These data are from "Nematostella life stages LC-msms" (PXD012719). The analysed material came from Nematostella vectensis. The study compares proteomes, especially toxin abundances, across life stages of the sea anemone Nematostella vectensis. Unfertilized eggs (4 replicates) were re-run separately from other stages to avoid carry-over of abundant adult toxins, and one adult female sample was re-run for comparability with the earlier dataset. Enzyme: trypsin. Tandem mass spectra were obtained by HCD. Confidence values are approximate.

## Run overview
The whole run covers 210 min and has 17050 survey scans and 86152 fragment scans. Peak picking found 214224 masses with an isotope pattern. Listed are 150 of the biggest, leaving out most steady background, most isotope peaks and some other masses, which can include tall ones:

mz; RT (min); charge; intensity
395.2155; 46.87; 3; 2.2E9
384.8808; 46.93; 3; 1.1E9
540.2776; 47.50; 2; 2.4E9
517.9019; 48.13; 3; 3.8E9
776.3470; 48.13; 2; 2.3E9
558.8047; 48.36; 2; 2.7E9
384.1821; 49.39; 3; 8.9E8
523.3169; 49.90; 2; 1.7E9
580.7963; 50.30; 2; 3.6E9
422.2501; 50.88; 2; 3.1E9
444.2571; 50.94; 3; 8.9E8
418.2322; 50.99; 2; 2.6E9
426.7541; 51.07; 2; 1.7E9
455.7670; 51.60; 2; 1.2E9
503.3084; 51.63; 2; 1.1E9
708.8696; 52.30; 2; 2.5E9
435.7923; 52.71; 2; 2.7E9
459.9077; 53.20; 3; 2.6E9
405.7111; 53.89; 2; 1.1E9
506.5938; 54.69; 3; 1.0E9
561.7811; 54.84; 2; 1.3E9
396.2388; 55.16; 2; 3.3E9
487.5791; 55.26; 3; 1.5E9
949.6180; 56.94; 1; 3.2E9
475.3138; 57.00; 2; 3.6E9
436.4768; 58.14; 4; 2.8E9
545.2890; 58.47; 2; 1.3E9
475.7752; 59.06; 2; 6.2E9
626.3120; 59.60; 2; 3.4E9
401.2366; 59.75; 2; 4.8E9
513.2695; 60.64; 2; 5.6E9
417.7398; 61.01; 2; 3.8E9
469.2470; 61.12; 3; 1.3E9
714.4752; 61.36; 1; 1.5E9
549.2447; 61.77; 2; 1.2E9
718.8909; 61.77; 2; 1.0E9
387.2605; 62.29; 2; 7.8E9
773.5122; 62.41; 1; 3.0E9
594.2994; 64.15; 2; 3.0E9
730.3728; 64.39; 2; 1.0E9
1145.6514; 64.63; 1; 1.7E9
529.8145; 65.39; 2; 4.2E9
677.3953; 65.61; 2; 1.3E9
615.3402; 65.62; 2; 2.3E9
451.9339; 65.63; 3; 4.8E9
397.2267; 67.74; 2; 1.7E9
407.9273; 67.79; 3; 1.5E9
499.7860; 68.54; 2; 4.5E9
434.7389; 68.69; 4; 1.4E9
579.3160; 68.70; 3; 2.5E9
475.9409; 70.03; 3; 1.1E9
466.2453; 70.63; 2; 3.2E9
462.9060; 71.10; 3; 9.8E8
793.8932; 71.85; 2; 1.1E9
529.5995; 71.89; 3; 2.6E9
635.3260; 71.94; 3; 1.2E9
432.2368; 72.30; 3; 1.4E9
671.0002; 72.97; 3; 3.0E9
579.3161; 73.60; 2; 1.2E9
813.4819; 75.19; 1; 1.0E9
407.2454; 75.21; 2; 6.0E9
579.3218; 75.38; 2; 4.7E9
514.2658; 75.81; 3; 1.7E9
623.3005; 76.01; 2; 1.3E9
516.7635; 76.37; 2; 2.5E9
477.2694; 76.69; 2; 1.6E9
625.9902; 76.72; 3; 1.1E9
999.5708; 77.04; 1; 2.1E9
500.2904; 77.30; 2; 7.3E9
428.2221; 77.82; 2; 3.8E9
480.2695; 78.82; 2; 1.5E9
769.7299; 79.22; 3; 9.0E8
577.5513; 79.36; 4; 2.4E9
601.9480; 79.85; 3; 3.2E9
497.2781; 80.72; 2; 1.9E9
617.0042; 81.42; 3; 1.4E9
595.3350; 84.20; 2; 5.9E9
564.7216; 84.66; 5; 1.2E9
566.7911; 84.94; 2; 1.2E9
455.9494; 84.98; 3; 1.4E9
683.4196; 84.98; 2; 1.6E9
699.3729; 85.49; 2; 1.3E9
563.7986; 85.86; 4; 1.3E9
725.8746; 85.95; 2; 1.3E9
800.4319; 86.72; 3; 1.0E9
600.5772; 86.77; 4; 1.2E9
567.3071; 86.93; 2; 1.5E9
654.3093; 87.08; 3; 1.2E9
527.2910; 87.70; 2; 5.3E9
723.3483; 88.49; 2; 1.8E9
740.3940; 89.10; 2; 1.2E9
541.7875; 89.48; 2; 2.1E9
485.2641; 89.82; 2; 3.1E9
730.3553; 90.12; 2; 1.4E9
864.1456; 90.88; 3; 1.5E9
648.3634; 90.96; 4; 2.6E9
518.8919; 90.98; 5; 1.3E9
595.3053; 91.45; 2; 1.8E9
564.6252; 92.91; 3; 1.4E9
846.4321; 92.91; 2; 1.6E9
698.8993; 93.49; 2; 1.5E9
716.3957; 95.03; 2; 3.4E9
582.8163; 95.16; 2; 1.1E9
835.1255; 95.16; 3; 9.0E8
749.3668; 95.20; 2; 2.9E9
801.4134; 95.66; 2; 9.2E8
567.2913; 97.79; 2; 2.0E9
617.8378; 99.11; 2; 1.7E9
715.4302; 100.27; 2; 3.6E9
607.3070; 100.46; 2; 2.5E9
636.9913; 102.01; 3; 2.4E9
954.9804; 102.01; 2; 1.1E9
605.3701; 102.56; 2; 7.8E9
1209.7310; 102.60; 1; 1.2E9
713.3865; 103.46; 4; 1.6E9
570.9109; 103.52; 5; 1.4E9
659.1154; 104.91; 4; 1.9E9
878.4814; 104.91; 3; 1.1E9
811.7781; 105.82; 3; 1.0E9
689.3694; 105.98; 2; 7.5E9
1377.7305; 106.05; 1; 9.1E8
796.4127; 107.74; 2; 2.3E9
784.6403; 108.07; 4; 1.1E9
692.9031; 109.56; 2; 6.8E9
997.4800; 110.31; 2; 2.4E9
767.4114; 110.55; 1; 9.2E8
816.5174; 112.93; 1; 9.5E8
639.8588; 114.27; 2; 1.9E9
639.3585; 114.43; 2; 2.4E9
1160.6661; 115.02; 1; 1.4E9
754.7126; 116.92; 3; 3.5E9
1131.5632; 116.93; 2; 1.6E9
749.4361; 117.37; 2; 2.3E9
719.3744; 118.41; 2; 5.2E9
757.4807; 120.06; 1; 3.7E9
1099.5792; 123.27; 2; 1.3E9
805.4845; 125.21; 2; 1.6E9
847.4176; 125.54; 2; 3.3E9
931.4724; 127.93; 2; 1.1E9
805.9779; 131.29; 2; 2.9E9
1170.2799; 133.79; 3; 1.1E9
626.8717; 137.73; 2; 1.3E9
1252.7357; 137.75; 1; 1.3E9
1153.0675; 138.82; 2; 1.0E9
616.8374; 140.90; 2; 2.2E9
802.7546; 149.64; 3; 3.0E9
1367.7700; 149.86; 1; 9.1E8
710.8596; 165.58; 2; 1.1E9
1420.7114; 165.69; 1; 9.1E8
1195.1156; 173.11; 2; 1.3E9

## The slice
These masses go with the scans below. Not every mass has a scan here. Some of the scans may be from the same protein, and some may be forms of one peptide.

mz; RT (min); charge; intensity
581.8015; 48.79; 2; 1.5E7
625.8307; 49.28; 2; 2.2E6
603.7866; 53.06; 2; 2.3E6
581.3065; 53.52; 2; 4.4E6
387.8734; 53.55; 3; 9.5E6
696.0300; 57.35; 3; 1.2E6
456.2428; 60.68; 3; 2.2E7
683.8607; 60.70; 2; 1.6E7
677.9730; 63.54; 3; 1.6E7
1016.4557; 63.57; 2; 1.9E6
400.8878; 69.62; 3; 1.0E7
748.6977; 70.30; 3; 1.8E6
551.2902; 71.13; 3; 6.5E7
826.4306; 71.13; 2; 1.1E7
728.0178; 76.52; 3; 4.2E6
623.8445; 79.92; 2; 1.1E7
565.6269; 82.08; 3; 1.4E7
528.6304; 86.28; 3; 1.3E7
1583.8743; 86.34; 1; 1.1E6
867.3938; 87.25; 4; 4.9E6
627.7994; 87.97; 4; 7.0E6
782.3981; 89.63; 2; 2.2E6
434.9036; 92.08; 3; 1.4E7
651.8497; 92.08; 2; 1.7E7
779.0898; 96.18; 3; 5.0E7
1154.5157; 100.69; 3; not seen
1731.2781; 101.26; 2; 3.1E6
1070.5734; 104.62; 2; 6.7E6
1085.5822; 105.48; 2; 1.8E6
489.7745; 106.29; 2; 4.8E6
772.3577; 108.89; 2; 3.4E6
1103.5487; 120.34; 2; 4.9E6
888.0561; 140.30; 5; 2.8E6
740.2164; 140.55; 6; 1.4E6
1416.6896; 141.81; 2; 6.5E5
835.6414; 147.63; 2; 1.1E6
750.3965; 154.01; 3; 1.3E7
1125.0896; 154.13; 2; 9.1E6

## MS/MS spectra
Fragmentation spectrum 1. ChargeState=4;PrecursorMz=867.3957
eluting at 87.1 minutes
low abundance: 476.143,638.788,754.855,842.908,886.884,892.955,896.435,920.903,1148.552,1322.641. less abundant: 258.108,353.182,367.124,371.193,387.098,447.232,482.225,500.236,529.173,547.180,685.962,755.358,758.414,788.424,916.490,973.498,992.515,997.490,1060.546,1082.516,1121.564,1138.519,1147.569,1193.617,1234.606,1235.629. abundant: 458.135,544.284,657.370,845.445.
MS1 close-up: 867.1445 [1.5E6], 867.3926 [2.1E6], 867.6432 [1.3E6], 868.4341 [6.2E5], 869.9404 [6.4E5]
Identified fragments:
371.193 y7-NH3 2+
387.098 b3-H2O
447.232 y4
458.135 b4-H2O
476.143 b4
529.173 b5-H2O
544.284 y5
547.180 b5
657.370 y6
758.414 y7
845.445 y8
916.490 y9
973.498 y10
1060.546 y11
1147.569 y12
1234.606 y13
Sequence: EDC(cam)AAPLGMTDHSIADSSITASSSSGASTLPSQGR with an M+2 precursor (prob. 0.90)
Protein: F5/8 type C domain-containing protein (NEMVEDRAFT_v1g129973, A7SSH2)

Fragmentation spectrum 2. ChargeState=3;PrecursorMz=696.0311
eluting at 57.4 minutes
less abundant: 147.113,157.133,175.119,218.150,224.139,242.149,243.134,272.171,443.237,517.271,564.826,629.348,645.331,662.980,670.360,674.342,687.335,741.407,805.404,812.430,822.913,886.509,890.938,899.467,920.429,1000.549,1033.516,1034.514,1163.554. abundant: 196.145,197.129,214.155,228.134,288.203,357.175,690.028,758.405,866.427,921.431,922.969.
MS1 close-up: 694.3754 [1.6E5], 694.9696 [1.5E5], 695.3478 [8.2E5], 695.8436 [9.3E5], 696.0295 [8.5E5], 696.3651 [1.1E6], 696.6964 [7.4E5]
Identified fragments:
175.119 y1
214.155 a2
224.139 b2-H2O
242.149 b2
288.203 y2
517.271 y4
564.826 y9 2+
629.348 y10 2+
645.331 y5
690.028 precursor-H2O 3+
822.913 y13 2+
866.427 y14 2+
886.509 y7
890.938 b15-H2O 2+
922.969 y15 2+
1000.549 y8
Sequence: QILSEEEEKNKLQNDIR (prob. 0.99)
Protein: Sjoegren syndrome nuclear autoantigen 1 homolog (NEMVEDRAFT_v1g90789, A7RRH4)

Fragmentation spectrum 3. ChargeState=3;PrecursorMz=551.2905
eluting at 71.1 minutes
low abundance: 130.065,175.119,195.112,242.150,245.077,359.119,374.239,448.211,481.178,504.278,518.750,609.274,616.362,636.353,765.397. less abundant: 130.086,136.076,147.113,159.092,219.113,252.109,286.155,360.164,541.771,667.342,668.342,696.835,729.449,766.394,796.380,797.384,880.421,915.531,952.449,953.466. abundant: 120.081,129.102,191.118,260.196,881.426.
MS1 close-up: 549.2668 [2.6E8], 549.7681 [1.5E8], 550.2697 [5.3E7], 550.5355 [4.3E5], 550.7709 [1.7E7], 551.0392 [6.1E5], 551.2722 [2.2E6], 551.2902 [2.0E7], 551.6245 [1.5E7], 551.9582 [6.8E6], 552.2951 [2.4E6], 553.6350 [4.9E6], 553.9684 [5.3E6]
Identified fragments:
129.102 y1-H2O
130.086 y1-NH3
147.113 y1
159.092 immonium W
252.109 b2
260.196 y2
360.164 b6-H2O 2+
481.178 b4
518.750 b8 2+
609.274 b5
616.362 y5
696.835 b11 2+
729.449 y6
915.531 y7
Sequence: HNDNKQWLQLDLK (prob. 0.99)
Protein: F5/8 type C domain-containing protein (NEMVEDRAFT_v1g129973, A7SSH2)

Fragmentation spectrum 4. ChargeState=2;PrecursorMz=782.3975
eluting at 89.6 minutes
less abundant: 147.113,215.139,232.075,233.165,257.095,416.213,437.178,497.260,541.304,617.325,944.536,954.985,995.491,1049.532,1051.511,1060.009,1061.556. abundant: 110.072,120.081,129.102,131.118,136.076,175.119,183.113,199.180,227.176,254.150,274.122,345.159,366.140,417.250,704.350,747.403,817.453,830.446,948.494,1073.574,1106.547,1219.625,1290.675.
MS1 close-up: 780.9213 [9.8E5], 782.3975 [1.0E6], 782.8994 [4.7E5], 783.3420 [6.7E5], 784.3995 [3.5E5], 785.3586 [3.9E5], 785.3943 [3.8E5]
Identified fragments:
129.102 y1-H2O
147.113 y1
274.122 b2
345.159 b3
417.250 y4
497.260 b5-H2O
617.325 y6
704.350 y7
817.453 y8
948.494 y9
1049.532 y10
1106.547 y11
1219.625 y12
1290.675 y13
Sequence: IC(cam)ALGTMLSAEAAQK (prob. 0.99)
Protein: Enoyl-CoA delta isomerase 1, mitochondrial (NEMVEDRAFT_v1g202353, A7RUI0)

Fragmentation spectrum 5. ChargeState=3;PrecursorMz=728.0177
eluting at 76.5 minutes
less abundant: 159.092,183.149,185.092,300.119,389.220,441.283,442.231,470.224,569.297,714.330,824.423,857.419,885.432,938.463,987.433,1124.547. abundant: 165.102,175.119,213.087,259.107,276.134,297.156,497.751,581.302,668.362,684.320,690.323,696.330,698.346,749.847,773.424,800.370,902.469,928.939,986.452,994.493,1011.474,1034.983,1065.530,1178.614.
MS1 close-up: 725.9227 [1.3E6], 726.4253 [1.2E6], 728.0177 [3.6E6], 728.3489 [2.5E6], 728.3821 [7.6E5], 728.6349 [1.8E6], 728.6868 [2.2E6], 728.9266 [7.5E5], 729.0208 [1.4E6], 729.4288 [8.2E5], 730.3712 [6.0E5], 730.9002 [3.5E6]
Identified fragments:
159.092 immonium W
175.119 y1
183.149 a2
300.119 internal PDS
442.231 a5
470.224 b5
581.302 y5
690.323 y19 3+
696.330 y6
714.330 y12 2+
749.847 y13 2+
800.370 y14 2+
824.423 y7
885.432 y16 2+
928.939 y17 2+
938.463 y8
986.452 y18 2+
1034.983 y19 2+
1124.547 y9
Sequence: IPDSGLTASSEWNKDYTAAR (prob. 0.99)
Protein: F5/8 type C domain-containing protein (NEMVEDRAFT_v1g129973, A7SSH2)

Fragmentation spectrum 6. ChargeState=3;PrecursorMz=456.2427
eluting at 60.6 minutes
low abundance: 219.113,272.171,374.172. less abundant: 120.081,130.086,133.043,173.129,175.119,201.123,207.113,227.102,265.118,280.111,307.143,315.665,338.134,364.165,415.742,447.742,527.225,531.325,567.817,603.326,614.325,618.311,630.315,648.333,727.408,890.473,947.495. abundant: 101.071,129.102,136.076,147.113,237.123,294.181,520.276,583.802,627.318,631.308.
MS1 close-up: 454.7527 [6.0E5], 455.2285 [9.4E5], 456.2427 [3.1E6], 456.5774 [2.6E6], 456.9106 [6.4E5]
Identified fragments:
101.071 immonium Q
129.102 y1-H2O
130.086 y1-NH3
133.043 immonium C(cam)
136.076 immonium Y
147.113 y1
173.129 a2
201.123 b2
307.143 y2
364.165 y3
527.225 y4
583.802 y9 2+
618.311 y10-H2O 2+
627.318 y10 2+
727.408 b6
Sequence: ISLRQELYGC(cam)K (prob. 0.99)
Protein: F5/8 type C domain-containing protein (NEMVEDRAFT_v1g129973, A7SSH2)

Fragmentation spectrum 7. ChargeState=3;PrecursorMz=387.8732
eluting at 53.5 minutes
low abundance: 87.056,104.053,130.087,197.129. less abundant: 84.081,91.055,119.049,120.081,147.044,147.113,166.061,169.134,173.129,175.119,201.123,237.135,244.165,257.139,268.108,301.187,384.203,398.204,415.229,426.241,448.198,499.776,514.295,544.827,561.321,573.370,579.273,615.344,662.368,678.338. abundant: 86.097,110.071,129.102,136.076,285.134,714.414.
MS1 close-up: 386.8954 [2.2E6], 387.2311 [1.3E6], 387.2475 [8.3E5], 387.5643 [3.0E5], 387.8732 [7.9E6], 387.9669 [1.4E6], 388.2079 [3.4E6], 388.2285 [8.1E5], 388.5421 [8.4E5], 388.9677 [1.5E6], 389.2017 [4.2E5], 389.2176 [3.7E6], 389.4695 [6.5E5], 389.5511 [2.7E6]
Identified fragments:
84.081 immonium K-NH3
87.056 immonium N
110.071 immonium H
120.081 immonium F
129.102 y1-H2O
130.087 y1-NH3
136.076 immonium Y
147.113 y1
173.129 internal VT-CO
201.123 internal VT
237.135 internal HV
244.165 y2
257.139 internal FH-CO
285.134 internal FH
301.187 y3
384.203 internal FHV
398.204 y4-NH3
415.229 y4
426.241 y8 2+
448.198 b3
499.776 y9 2+
514.295 y5
615.344 y6
714.414 y7
Sequence: YFHVTVNGPK (prob. 0.99)
Protein: UBC core domain-containing protein (NEMVEDRAFT_v1g137658, A7S6Q0)

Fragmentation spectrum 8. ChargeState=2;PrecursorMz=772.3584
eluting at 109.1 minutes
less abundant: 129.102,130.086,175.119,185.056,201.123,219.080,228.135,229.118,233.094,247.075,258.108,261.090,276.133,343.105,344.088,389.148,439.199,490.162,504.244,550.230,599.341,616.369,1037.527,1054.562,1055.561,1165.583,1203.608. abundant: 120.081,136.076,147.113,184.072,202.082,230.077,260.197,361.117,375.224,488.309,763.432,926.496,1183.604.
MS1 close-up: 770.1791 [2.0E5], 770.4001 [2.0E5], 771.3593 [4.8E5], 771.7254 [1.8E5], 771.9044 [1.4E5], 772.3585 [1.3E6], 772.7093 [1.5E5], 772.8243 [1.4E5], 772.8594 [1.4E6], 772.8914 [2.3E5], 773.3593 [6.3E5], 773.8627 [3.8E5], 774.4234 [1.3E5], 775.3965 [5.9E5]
Identified fragments:
120.081 immonium F
129.102 y1-H2O
130.086 y1-NH3
136.076 immonium Y
147.113 y1
201.123 internal ID-CO
202.082 a2
219.080 internal DM-CO
229.118 internal ID
230.077 b2
233.094 internal ME-CO
247.075 internal DM
258.108 internal EQ
260.197 y2
261.090 internal ME
276.133 internal FQ
343.105 b3-H2O
344.088 b3-NH3
361.117 b3
375.224 y3
389.148 internal MEQ
439.199 internal QYF
488.309 y4
490.162 b4
504.244 internal FQID
599.341 y5-NH3
616.369 y5
763.432 y6
926.496 y7
1037.527 y8-NH3
1054.562 y8
1055.561 y8 isotope
1165.583 y9-H2O
1183.604 y9
Sequence: NDMEQYFQIDLK (prob. 0.99)
Protein: F5/8 type C domain-containing protein (NEMVEDRAFT_v1g129973, A7SSH2)

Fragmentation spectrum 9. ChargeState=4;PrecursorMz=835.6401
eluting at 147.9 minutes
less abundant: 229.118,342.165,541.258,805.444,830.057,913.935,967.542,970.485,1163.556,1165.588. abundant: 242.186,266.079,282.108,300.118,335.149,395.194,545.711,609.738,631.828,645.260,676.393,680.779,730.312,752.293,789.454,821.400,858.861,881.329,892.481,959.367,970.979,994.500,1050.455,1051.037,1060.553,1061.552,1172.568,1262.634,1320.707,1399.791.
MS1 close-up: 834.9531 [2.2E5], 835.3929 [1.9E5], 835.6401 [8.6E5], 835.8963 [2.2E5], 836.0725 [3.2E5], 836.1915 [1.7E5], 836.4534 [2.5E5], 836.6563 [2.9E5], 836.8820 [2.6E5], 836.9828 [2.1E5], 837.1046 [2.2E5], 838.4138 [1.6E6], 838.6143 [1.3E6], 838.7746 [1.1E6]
Identified fragments:
335.149 y2
752.293 y6
881.329 y7
994.500 b17 2+
1051.037 b18 2+
Sequence: KPVN(deam)SFSLEFLEEIHDTLEDLESNTDC(cam)R with an M+1 precursor (prob. 0.50); VPEC(cam)TQDEMQAAVDAAAAAFPSWSETSVLTR with an M+1 precursor (prob. 0.15); KPVNSFSLEFLEEIHDTLEDLESNTDC(cam)R with an M+2 precursor (prob. 0.10); something unlisted (prob. 0.25)
Protein: Enoyl-CoA delta isomerase 1, mitochondrial (NEMVEDRAFT_v1g202353, A7RUI0), if the peptide is right

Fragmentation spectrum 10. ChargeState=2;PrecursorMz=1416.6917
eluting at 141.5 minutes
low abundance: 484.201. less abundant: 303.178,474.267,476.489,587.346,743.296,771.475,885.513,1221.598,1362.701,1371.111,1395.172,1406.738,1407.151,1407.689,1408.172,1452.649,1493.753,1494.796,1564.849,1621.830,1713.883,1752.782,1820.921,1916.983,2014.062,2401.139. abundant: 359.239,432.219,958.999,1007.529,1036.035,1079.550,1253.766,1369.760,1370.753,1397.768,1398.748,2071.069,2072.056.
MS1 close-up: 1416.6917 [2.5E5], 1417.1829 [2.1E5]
Identified fragments: no assignments
Sequence: no confident match

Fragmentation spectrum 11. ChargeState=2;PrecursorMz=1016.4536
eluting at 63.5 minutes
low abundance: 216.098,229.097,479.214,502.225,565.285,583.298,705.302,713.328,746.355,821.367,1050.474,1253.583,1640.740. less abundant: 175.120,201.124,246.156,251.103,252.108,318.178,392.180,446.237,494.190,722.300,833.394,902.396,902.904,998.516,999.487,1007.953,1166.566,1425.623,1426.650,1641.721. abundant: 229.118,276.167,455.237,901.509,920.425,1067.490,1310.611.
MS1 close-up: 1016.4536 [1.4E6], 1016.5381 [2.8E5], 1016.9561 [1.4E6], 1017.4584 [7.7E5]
Identified fragments:
201.124 a2
216.098 internal SQ
229.118 b2
251.103 internal YS
252.108 internal HN
318.178 y3
392.180 b3
455.237 y4
479.214 b4
494.190 internal YSQD
583.298 y5
713.328 y13 2+
722.300 b6
746.355 y6
833.394 y7
902.396 y16 2+
902.904 y16 2+ isotope
920.425 y8
1007.953 precursor-NH3 2+
1050.474 y9-NH3
1067.490 y9
1166.566 y10
1253.583 y11
1310.611 y12
1425.623 y13
1640.740 y15
Sequence: VEYSQDGSVFSSYQHNGK (prob. 0.99)
Protein: F5/8 type C domain-containing protein (NEMVEDRAFT_v1g129973, A7SSH2)

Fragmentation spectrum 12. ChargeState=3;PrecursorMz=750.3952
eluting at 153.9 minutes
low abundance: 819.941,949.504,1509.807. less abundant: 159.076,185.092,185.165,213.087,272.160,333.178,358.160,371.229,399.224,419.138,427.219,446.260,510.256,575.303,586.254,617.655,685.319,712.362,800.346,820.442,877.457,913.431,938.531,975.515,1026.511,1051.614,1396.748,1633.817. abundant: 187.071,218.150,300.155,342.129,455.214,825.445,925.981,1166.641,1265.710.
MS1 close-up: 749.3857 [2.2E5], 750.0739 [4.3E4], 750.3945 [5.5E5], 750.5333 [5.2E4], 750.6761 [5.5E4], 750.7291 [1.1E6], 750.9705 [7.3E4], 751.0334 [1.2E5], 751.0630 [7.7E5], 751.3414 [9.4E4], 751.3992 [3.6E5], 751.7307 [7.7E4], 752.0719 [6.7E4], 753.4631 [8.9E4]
Identified fragments:
159.076 a2
185.092 internal PD-CO
187.071 b2
213.087 internal PD
218.150 y2
272.160 a3
300.155 b3
333.178 y3
342.129 internal PDE
358.160 internal DEL
371.229 a4
399.224 b4
446.260 y4
455.214 internal PDEL
575.303 y5
586.254 internal PDELM
685.319 internal PDELMV
712.362 y6
819.941 y14 2+
820.442 y14 2+ isotope
825.445 y7
877.457 y15 2+
925.981 y16 2+
938.531 y8
975.515 y17 2+
1051.614 y9
1166.641 y10
1265.710 y11
1396.748 y12
Sequence: GELVPDELMVDLILHELDAK (prob. 0.99)
Protein: GTP:AMP phosphotransferase, mitochondrial (NEMVEDRAFT_v1g184404, A7S170)

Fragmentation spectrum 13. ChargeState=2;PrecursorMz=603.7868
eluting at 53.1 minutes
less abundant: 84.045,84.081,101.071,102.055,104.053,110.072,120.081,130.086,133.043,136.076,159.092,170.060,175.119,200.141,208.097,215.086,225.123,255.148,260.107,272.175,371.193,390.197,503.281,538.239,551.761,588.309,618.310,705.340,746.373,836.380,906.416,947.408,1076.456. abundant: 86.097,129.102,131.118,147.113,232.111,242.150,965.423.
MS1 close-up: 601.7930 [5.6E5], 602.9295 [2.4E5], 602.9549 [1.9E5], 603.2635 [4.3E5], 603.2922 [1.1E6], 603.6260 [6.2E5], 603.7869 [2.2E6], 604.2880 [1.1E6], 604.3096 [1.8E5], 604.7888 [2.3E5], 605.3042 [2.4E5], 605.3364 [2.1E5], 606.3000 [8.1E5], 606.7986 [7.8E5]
Identified fragments:
84.045 immonium E-H2O
84.081 immonium K-NH3
86.097 immonium L/I
101.071 immonium Q
102.055 immonium E
104.053 immonium M
129.102 y1-H2O
130.086 y1-NH3
147.113 y1
225.123 b2-NH3
242.150 b2
371.193 b3
390.197 y3
503.281 y4
538.239 y9-H2O 2+
618.310 y5
705.340 y6
836.380 y7
947.408 y8-H2O
965.423 y8
1076.456 y9-NH3
Sequence: LQEMSDLNEK (prob. 0.99)
Protein: WH1 domain-containing protein (NEMVEDRAFT_v1g91920, A7RSE6)

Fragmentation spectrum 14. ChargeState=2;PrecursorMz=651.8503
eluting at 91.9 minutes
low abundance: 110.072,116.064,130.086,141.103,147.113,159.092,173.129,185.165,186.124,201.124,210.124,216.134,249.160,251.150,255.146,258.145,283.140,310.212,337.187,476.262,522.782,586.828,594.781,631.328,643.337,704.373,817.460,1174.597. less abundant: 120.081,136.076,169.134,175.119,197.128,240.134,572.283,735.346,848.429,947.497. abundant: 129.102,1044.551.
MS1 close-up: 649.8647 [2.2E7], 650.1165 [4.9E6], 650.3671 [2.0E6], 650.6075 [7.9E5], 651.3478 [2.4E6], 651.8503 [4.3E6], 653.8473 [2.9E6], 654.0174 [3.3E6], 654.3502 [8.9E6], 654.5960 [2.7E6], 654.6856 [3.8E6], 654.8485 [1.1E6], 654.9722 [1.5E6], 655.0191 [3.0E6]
Identified fragments:
120.081 immonium F
159.092 immonium W
175.119 y1
186.124 b2
255.146 y2-NH3
283.140 b3-NH3
476.262 y4
643.337 precursor-NH3 2+
704.373 y6
817.460 y7
1174.597 y10
Sequence: KGNWLLDGFPR (prob. 0.90)
Protein: GTP:AMP phosphotransferase, mitochondrial (NEMVEDRAFT_v1g184404, A7S170)

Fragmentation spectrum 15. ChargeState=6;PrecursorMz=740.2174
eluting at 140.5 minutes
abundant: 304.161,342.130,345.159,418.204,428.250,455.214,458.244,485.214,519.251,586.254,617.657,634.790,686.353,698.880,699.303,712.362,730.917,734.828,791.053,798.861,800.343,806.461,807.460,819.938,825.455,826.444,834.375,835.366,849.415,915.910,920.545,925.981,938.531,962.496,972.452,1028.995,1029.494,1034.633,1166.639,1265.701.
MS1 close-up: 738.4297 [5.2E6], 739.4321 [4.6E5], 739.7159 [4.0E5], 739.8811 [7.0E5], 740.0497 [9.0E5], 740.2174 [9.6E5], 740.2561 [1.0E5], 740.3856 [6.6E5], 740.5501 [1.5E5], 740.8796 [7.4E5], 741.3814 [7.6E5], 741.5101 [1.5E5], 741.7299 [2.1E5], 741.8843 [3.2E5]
Identified fragments:
342.130 internal PDE
428.250 y4-H2O
455.214 internal PDEL
485.214 b8 2+
586.254 internal PDELM
617.657 y16 3+
634.790 b11 2+
698.880 y12 2+
712.362 y6
734.828 b13 2+
791.053 b21 3+
798.861 b14 2+
819.938 y14 2+
834.375 b15 2+
915.910 b16 2+
925.981 y16 2+
938.531 y8
972.452 b17 2+
1028.995 b18 2+
1029.494 b18 2+ isotope
1166.639 y10
1265.701 y11
Sequence: HHVQNHTDLGEEAQAYILKGELVPDELMVDLILHELDAK with an M+3 precursor (prob. 0.90)
Protein: GTP:AMP phosphotransferase, mitochondrial (NEMVEDRAFT_v1g184404, A7S170)

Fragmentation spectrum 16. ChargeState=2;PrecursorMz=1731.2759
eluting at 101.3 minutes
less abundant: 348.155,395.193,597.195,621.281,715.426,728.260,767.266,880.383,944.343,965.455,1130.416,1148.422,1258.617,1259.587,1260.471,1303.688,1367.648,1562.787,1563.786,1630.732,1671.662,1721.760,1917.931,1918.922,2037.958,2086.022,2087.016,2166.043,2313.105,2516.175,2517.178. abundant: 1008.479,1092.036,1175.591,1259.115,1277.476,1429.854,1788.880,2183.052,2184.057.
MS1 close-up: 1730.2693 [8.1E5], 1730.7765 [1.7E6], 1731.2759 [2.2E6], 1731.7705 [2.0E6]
Identified fragments:
348.155 b3
395.193 internal EPPA
944.343 b8
965.455 y8
1092.036 y19 2+
1130.416 b10-H2O
1148.422 b10
1175.591 y10
1277.476 b11
1303.688 y11
1562.787 y13
1563.786 y13 isotope
1671.662 b15
1721.760 precursor-NH3 2+
1788.880 y15
1917.931 y16
1918.922 y16 isotope
2086.022 y18
2087.016 y18 isotope
2166.043 y19-NH3
2183.052 y19
2184.057 y19 isotope
2516.175 y22
2517.178 y22 isotope
Sequence: AEFYGC(cam)TDGFEPPAEPEC(cam)VKPLGC(cam)QC(cam)LSIK with an M+2 precursor (prob. 0.90)
Protein: F5/8 type C domain-containing protein (NEMVEDRAFT_v1g129973, A7SSH2)

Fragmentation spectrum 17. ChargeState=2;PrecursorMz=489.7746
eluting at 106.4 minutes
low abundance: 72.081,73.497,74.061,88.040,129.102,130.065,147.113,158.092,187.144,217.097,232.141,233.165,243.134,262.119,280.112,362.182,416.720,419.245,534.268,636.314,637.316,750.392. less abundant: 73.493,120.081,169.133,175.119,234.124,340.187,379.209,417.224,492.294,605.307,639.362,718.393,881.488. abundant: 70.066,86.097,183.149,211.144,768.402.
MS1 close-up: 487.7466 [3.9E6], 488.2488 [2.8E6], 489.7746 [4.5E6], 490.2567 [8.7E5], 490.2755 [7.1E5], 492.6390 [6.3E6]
Identified fragments:
70.066 immonium P
86.097 immonium L/I
120.081 immonium F
158.092 y1-NH3
175.119 y1
183.149 a2
211.144 b2
232.141 y2
243.134 internal LE
340.187 b3
362.182 y3-NH3
379.209 y3
492.294 y4
639.362 y5
750.392 y6-H2O
768.402 y6
881.488 y7
Sequence: PLEFLFGR (prob. 0.99)
Protein: Charged multivesicular body protein 2a (NEMVEDRAFT_v1g236739, A7RY62)

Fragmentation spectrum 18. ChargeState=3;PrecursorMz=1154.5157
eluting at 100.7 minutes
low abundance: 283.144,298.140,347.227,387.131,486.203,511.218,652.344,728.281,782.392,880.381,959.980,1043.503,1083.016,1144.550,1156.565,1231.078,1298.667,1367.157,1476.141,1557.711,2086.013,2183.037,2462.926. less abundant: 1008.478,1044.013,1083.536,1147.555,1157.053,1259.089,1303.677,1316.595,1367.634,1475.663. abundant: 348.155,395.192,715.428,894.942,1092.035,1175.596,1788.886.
Identified fragments:
298.140 internal PAE
347.227 y3
348.155 b3
387.131 internal PEC(cam)
395.192 internal EPPA
486.203 internal PEC(cam)V
511.218 b4
652.344 y11 2+
728.281 b6
894.942 y15 2+
1043.503 y18 2+
1044.013 y18 2+ isotope
1083.016 y19-H2O 2+
1083.536 y19-NH3 2+
1092.035 y19 2+
1147.555 y20-H2O 2+
1156.565 y20 2+
1175.596 y10
1303.677 y11
1788.886 y15
2086.013 y18
2183.037 y19
Sequence: AEFYGC(cam)TDGFEPPAEPEC(cam)VKPLGC(cam)QC(cam)LSIK with an M+2 precursor (prob. 0.90)
Protein: F5/8 type C domain-containing protein (NEMVEDRAFT_v1g129973, A7SSH2)

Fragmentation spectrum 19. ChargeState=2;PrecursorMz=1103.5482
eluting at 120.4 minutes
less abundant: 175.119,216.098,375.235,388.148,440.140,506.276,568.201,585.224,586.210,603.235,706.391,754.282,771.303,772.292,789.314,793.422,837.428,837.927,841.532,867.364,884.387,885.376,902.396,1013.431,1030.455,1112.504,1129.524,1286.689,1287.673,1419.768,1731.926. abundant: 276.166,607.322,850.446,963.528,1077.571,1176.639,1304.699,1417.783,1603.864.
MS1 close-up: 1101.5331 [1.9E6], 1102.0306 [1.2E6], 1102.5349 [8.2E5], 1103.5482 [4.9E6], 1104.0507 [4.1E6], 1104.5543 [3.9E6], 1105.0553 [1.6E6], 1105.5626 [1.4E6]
Identified fragments:
175.119 y1
216.098 b2
276.166 y2
375.235 y3
388.148 b4
506.276 y4
585.224 b6-H2O
586.210 b6-NH3
603.235 b6
607.322 y5
706.391 y6
771.303 b7-H2O
772.292 b7-NH3
789.314 b7
793.422 y7
850.446 y8
884.387 b8-H2O
885.376 b8-NH3
902.396 b8
963.528 y9
1013.431 b9-NH3
1030.455 b9
1077.571 y10
1112.504 b10-NH3
1129.524 b10
1176.639 y11
1286.689 y12-H2O
1287.673 y12-NH3
1304.699 y12
1417.783 y13
1603.864 y14
1731.926 y15
Sequence: TNDGSQWLQVNLGSVTMVTR (prob. 0.99)
Protein: F5/8 type C domain-containing protein (NEMVEDRAFT_v1g129973, A7SSH2)

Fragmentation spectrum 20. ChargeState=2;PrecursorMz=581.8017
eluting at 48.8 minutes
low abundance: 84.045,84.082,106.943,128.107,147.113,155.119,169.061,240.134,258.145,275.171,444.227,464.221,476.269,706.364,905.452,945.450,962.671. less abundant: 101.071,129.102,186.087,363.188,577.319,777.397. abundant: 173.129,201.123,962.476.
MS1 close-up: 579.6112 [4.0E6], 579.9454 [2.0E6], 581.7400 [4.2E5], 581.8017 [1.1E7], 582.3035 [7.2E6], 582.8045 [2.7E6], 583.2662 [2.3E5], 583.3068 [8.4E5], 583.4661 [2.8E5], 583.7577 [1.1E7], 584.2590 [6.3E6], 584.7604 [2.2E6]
Identified fragments:
84.045 immonium E-H2O
84.082 immonium K-NH3
101.071 immonium Q
129.102 y1-H2O
147.113 y1
173.129 a2
186.087 internal GQ
201.123 b2
240.134 b3-H2O
258.145 b3
363.188 y3
444.227 y8-H2O 2+
476.269 y4
577.319 y5
706.364 y6
777.397 y7
905.452 y8
945.450 y9-NH3
962.476 y9
Sequence: TVGQAETLSEK (prob. 0.99)
Protein: GTP:AMP phosphotransferase, mitochondrial (NEMVEDRAFT_v1g184404, A7S170)

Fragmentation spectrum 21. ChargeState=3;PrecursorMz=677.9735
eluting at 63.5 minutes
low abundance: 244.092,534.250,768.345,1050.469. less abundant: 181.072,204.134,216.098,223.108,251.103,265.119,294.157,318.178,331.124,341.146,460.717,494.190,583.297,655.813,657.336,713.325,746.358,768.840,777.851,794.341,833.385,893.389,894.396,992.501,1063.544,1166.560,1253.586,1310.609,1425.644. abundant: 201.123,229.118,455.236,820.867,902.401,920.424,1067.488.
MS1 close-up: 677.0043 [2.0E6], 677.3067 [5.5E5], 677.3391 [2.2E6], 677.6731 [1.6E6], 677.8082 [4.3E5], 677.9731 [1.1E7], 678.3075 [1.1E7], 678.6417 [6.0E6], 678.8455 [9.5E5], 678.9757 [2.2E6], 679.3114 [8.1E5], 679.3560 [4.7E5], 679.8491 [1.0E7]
Same neutral mass as scan 11, at another charge and at about the same time. Recurring here: that scan's y8, y9, y10, y11, y12, y13, y13 2+ and y16 2+.
Identified fragments:
201.123 a2
204.134 y2
216.098 internal SQ
223.108 internal YS-CO
229.118 b2
244.092 internal QD
251.103 internal YS
318.178 y3
331.124 internal SQD
455.236 y4
460.717 y8 2+
494.190 internal YSQD
534.250 y9 2+
583.297 y5
655.813 y12 2+
713.325 y13 2+
746.358 y6
768.345 y14-H2O 2+
768.840 y14-NH3 2+
820.867 y15 2+
833.385 y7
893.389 y16-H2O 2+
902.401 y16 2+
920.424 y8
1050.469 y9-NH3
1067.488 y9
1166.560 y10
1253.586 y11
1310.609 y12
1425.644 y13
Sequence: VEYSQDGSVFSSYQHNGK (prob. 0.99)
Protein: F5/8 type C domain-containing protein (NEMVEDRAFT_v1g129973, A7SSH2)

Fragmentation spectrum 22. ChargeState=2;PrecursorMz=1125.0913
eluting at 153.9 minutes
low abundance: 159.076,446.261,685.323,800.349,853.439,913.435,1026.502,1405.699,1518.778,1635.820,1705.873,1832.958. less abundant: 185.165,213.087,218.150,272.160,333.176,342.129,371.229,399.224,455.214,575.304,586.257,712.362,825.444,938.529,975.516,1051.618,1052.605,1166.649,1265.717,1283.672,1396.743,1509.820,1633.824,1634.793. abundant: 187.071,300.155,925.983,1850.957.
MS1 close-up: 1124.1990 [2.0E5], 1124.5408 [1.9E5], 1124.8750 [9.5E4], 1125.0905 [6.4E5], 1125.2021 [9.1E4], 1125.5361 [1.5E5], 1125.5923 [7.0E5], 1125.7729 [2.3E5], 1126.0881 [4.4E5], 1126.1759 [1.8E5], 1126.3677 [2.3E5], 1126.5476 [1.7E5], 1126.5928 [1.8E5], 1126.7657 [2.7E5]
The same neutral mass as scan 12, at another charge and at about the same time. The peaks in common include that scan's y7, y8, y9, y10, y11, y12, y16 2+ and y17 2+.
Identified fragments:
159.076 a2
187.071 b2
213.087 internal PD
218.150 y2
272.160 a3
300.155 b3
333.176 y3
342.129 internal PDE
371.229 a4
399.224 b4
446.261 y4
455.214 internal PDEL
575.304 y5
586.257 internal PDELM
685.323 internal PDELMV
712.362 y6
825.444 y7
925.983 y16 2+
938.529 y8
975.516 y17 2+
1051.618 y9
1166.649 y10
1265.717 y11
1396.743 y12
1509.820 y13
1832.958 y16-H2O
1850.957 y16
Sequence: GELVPDELMVDLILHELDAK (prob. 0.99)
Protein: GTP:AMP phosphotransferase, mitochondrial (NEMVEDRAFT_v1g184404, A7S170)

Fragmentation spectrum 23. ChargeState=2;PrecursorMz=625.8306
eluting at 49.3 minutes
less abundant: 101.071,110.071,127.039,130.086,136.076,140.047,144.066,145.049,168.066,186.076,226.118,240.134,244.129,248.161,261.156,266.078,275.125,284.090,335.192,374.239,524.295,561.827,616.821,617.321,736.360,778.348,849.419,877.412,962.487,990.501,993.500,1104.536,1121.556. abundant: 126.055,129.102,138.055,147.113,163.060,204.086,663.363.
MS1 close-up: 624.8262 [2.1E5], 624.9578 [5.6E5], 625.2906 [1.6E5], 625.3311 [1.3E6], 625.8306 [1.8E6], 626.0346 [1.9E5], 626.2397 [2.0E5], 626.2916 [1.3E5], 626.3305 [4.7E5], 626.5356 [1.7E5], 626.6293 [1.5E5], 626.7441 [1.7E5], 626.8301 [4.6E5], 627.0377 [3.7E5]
Identified fragments:
101.071 immonium Q
129.102 y1-H2O
130.086 y1-NH3
147.113 y1
240.134 b2-NH3
248.161 y2
335.192 y3
616.821 precursor-NH3 2+
617.321 precursor-NH3 2+ isotope
736.360 y7
993.500 y10
1104.536 y11-NH3
1121.556 y11
Sequence: KQGSLSGAWSTK with an M+1 precursor (prob. 0.99)
Protein: F5/8 type C domain-containing protein (NEMVEDRAFT_v1g129973, A7SSH2)
Probably mixed in: RNEYQSVLNK, charge 2, m/z 625.83; its peaks: y2 261.156, y3 374.239, b6 778.348, b7 877.412, b8 990.501

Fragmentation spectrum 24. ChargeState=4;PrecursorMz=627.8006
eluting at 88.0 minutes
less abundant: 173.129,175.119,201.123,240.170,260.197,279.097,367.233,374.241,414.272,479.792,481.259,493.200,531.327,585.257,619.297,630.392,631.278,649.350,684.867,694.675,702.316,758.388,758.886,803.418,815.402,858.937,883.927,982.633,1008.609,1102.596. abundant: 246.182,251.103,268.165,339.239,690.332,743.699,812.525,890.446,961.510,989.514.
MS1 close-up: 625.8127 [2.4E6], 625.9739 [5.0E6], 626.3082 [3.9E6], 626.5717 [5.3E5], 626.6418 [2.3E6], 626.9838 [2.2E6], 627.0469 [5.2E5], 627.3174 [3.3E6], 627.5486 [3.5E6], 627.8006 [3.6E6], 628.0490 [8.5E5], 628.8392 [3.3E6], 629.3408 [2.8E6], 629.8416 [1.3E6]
Identified fragments: no assignments
Sequence: unknown

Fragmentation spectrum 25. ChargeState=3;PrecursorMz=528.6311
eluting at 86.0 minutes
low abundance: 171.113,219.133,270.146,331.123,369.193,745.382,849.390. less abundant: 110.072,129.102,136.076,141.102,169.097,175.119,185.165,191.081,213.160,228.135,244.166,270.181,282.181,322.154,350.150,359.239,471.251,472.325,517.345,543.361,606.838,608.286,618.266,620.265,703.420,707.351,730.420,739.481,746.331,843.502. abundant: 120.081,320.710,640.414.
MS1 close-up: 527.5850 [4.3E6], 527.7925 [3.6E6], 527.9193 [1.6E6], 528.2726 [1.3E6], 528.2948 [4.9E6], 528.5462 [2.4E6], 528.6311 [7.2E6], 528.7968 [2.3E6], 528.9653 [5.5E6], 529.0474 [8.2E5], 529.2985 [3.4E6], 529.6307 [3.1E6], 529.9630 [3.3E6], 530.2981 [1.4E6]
Identified fragments:
141.102 internal PA-CO
169.097 internal PA
175.119 y1
228.135 internal VQ
270.146 b3-H2O
282.181 internal PAI
320.710 y6 2+
331.123 internal TND
359.239 y3
472.325 y4
543.361 y5
640.414 y6
739.481 y7
746.331 b7
Sequence: STVQTNDVVPAIIAR (prob. 0.99)
Protein: F5/8 type C domain-containing protein (NEMVEDRAFT_v1g129973, A7SSH2)

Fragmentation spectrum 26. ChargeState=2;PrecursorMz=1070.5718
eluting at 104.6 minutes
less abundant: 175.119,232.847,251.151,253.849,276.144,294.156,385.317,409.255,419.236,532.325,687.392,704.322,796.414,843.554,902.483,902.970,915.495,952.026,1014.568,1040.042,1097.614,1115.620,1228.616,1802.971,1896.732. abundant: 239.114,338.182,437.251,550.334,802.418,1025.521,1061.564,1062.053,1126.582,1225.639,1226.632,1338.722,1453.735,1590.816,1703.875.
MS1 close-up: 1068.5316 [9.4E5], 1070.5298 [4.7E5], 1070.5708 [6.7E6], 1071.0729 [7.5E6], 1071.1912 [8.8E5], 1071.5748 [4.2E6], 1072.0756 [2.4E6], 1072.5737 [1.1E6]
Identified fragments:
175.119 y1
239.114 b2
251.151 internal LH
338.182 b3
409.255 a4
419.236 b4-H2O
437.251 b4
532.325 b5-H2O
550.334 b5
687.392 b6
802.418 b7
915.495 b8
1014.568 b9
1025.521 y8
1061.564 precursor-H2O 2+
1062.053 precursor-NH3 2+
1097.614 b10-H2O
1115.620 b10
1126.582 y9
1225.639 y10
1338.722 y11
1453.735 y12
1590.816 y13
1703.875 b15
1802.971 y15
Sequence: HTVVLHDLVTPIFAC(cam)YVR (prob. 0.99)
Protein: F5/8 type C domain-containing protein (NEMVEDRAFT_v1g129973, A7SSH2)

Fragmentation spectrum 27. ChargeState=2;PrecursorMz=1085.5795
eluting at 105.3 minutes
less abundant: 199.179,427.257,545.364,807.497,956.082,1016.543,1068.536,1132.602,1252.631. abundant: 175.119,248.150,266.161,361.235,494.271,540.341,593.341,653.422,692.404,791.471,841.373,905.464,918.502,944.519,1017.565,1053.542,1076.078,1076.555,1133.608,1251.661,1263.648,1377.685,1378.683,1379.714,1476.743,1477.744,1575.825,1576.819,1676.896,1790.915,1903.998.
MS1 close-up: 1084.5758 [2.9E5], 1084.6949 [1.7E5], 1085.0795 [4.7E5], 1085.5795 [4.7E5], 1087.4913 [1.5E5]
Identified fragments:
175.119 y1
248.150 b2-H2O
266.161 b2
361.235 b3-H2O
427.257 internal IDVV
494.271 b4
593.341 b5
692.404 b6
791.471 b7
918.502 y8
1016.543 y18 2+
1017.565 y9
1076.078 precursor-H2O 2+
1076.555 precursor-NH3 2+
1132.602 y10
1133.608 y10 isotope
1251.661 b11
1263.648 y11
1378.683 y12
1477.744 y13
1576.819 y14
1790.915 y16
1903.998 y17
Sequence: HKIDVVVN(deam)MDVPFATIVDR with an M+1 precursor (prob. 0.65); HKIDVVVNMDVPFATIVDR with an M+2 precursor (prob. 0.25)
Protein: GTP:AMP phosphotransferase, mitochondrial (NEMVEDRAFT_v1g184404, A7S170)

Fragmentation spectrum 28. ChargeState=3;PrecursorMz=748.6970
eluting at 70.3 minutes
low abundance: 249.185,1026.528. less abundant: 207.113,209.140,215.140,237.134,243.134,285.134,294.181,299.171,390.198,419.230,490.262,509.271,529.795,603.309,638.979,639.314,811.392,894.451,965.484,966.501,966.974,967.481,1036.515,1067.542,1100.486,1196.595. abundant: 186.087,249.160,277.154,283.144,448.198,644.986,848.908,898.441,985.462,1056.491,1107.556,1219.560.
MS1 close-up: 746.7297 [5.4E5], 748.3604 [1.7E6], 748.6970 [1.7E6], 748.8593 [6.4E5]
Identified fragments:
277.154 y2-NH3
283.144 a2
294.181 y2
448.198 b3
509.271 y5
644.986 y18 3+
848.908 y16 2+
966.974 y18 2+
967.481 y18 2+ isotope
985.462 y9
1100.486 y10
Sequence: YFHVTVNGPKDSPYEGGTFK with an M+1 precursor (prob. 0.90)
Protein: UBC core domain-containing protein (NEMVEDRAFT_v1g137658, A7S6Q0)

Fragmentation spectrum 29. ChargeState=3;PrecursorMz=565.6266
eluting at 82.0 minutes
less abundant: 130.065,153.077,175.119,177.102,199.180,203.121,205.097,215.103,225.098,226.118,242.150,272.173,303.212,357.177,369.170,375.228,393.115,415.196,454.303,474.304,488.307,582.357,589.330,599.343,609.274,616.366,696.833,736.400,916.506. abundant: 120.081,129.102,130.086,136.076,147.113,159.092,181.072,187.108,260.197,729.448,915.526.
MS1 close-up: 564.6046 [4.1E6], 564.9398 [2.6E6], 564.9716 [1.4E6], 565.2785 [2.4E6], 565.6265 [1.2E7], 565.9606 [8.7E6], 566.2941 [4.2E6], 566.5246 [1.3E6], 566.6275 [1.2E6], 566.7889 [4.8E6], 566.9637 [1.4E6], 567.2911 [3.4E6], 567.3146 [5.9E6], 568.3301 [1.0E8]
Relative to scan 3, this peptide measures about 43.01 Da heavier. Shared peaks include scan 3's y1, y2, y5, y6 and y7.
Identified fragments:
129.102 y1-H2O
130.086 y1-NH3
147.113 y1
153.077 a1
159.092 immonium W
181.072 b1
242.150 internal LQ
260.197 y2
357.177 internal QLD
375.228 y3
393.115 b3-NH3
488.307 y4
599.343 y5-NH3
616.366 y5
729.448 y6
915.526 y7
Sequence: (carb)-HNDNKQWLQLDLK (prob. 0.90)
Protein: F5/8 type C domain-containing protein (NEMVEDRAFT_v1g129973, A7SSH2)

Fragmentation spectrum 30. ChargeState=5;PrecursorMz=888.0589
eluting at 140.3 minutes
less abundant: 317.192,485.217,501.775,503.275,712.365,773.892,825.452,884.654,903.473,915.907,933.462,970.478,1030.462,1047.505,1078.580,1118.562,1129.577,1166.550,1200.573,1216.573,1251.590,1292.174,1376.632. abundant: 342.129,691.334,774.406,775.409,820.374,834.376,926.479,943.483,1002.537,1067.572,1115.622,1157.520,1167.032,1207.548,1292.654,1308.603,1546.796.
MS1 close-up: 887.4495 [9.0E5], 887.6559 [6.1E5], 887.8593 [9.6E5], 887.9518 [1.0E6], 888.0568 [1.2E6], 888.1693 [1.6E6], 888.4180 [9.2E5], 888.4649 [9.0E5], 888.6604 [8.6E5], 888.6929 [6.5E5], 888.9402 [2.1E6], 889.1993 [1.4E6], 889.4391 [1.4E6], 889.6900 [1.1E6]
Identified fragments:
485.217 b8 2+
712.365 y6
825.452 y7
834.376 b15 2+
915.907 b16 2+
1292.174 b23 2+
Sequence: HHVQNHTDLGEEAQAYILKGELVPDELMVDLILHELDAK with an M+3 precursor (prob. 0.60); something unlisted (prob. 0.40)
Protein: GTP:AMP phosphotransferase, mitochondrial (NEMVEDRAFT_v1g184404, A7S170), if the peptide is right

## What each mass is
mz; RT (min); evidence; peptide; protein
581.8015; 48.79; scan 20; TVGQAETLSEK; GTP:AMP phosphotransferase, mitochondrial (A7S170)
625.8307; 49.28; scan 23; KQGSLSGAWSTK with an M+1 precursor; F5/8 type C domain-containing protein (A7SSH2)
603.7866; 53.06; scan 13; LQEMSDLNEK; WH1 domain-containing protein (A7RSE6)
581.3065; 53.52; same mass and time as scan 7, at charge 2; YFHVTVNGPK; UBC core domain-containing protein (A7S6Q0)
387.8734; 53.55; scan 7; YFHVTVNGPK; UBC core domain-containing protein (A7S6Q0)
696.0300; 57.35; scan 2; QILSEEEEKNKLQNDIR; Sjoegren syndrome nuclear autoantigen 1 homolog (A7RRH4)
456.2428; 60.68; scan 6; ISLRQELYGC(cam)K; F5/8 type C domain-containing protein (A7SSH2)
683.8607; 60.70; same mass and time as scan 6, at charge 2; ISLRQELYGC(cam)K; F5/8 type C domain-containing protein (A7SSH2)
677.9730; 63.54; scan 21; VEYSQDGSVFSSYQHNGK; F5/8 type C domain-containing protein (A7SSH2)
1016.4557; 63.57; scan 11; VEYSQDGSVFSSYQHNGK; F5/8 type C domain-containing protein (A7SSH2)
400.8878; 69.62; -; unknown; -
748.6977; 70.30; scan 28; YFHVTVNGPKDSPYEGGTFK with an M+1 precursor; UBC core domain-containing protein (A7S6Q0)
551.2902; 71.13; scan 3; HNDNKQWLQLDLK; F5/8 type C domain-containing protein (A7SSH2)
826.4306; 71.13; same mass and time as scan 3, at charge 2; HNDNKQWLQLDLK; F5/8 type C domain-containing protein (A7SSH2)
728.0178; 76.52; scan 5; IPDSGLTASSEWNKDYTAAR; F5/8 type C domain-containing protein (A7SSH2)
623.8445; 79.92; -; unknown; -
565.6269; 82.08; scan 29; (carb)-HNDNKQWLQLDLK; F5/8 type C domain-containing protein (A7SSH2)
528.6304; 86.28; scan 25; STVQTNDVVPAIIAR; F5/8 type C domain-containing protein (A7SSH2)
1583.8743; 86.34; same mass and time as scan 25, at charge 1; STVQTNDVVPAIIAR; F5/8 type C domain-containing protein (A7SSH2)
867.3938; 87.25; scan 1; EDC(cam)AAPLGMTDHSIADSSITASSSSGASTLPSQGR with an M+2 precursor; F5/8 type C domain-containing protein (A7SSH2)
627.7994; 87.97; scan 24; unknown; -
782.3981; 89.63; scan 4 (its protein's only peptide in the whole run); IC(cam)ALGTMLSAEAAQK; Enoyl-CoA delta isomerase 1, mitochondrial (A7RUI0) (rests on one peptide)
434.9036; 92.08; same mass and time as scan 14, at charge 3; KGNWLLDGFPR; GTP:AMP phosphotransferase, mitochondrial (A7S170)
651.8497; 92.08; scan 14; KGNWLLDGFPR; GTP:AMP phosphotransferase, mitochondrial (A7S170)
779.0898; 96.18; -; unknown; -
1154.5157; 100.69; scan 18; AEFYGC(cam)TDGFEPPAEPEC(cam)VKPLGC(cam)QC(cam)LSIK with an M+2 precursor; F5/8 type C domain-containing protein (A7SSH2)
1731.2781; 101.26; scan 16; AEFYGC(cam)TDGFEPPAEPEC(cam)VKPLGC(cam)QC(cam)LSIK with an M+2 precursor; F5/8 type C domain-containing protein (A7SSH2)
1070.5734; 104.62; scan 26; HTVVLHDLVTPIFAC(cam)YVR; F5/8 type C domain-containing protein (A7SSH2)
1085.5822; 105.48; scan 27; HKIDVVVN(deam)MDVPFATIVDR with an M+1 precursor (uncertain); GTP:AMP phosphotransferase, mitochondrial (A7S170)
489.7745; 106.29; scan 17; PLEFLFGR; Charged multivesicular body protein 2a (A7RY62)
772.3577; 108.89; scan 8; NDMEQYFQIDLK; F5/8 type C domain-containing protein (A7SSH2)
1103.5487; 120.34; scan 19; TNDGSQWLQVNLGSVTMVTR; F5/8 type C domain-containing protein (A7SSH2)
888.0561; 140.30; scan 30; HHVQNHTDLGEEAQAYILKGELVPDELMVDLILHELDAK with an M+3 precursor (uncertain); GTP:AMP phosphotransferase, mitochondrial (A7S170), if the peptide is right
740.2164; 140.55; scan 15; HHVQNHTDLGEEAQAYILKGELVPDELMVDLILHELDAK with an M+3 precursor; GTP:AMP phosphotransferase, mitochondrial (A7S170)
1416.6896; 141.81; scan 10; unknown; -
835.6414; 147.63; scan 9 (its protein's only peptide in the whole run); KPVN(deam)SFSLEFLEEIHDTLEDLESNTDC(cam)R with an M+1 precursor (only a guess); Enoyl-CoA delta isomerase 1, mitochondrial (A7RUI0), if the peptide is right (rests on one peptide)
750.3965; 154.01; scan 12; GELVPDELMVDLILHELDAK; GTP:AMP phosphotransferase, mitochondrial (A7S170)
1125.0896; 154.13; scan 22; GELVPDELMVDLILHELDAK; GTP:AMP phosphotransferase, mitochondrial (A7S170)

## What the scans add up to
- Scans 1, 3, 5, 6, 8, 11, 16, 18, 19, 21, 23, 25, 26 and 29: 11 peptides of F5/8 type C domain-containing protein (NEMVEDRAFT_v1g129973, A7SSH2). These scans cover residues 8-22, 50-84, 102-113, 174-191, 201-211, 230-249, 256-287, 360-389, 426-438 and 463-480 of its 527 residues.
- Scans 7 and 28: 2 peptides of UBC core domain-containing protein (NEMVEDRAFT_v1g137658, A7S6Q0). These scans cover residues 36-55 of its 153 residues.
- Scans 12, 14, 15, 20, 22 and 27: 5 peptides of GTP:AMP phosphotransferase, mitochondrial (NEMVEDRAFT_v1g184404, A7S170). These scans cover residues 32-111 of its 206 residues. Scan 30 may belong here too.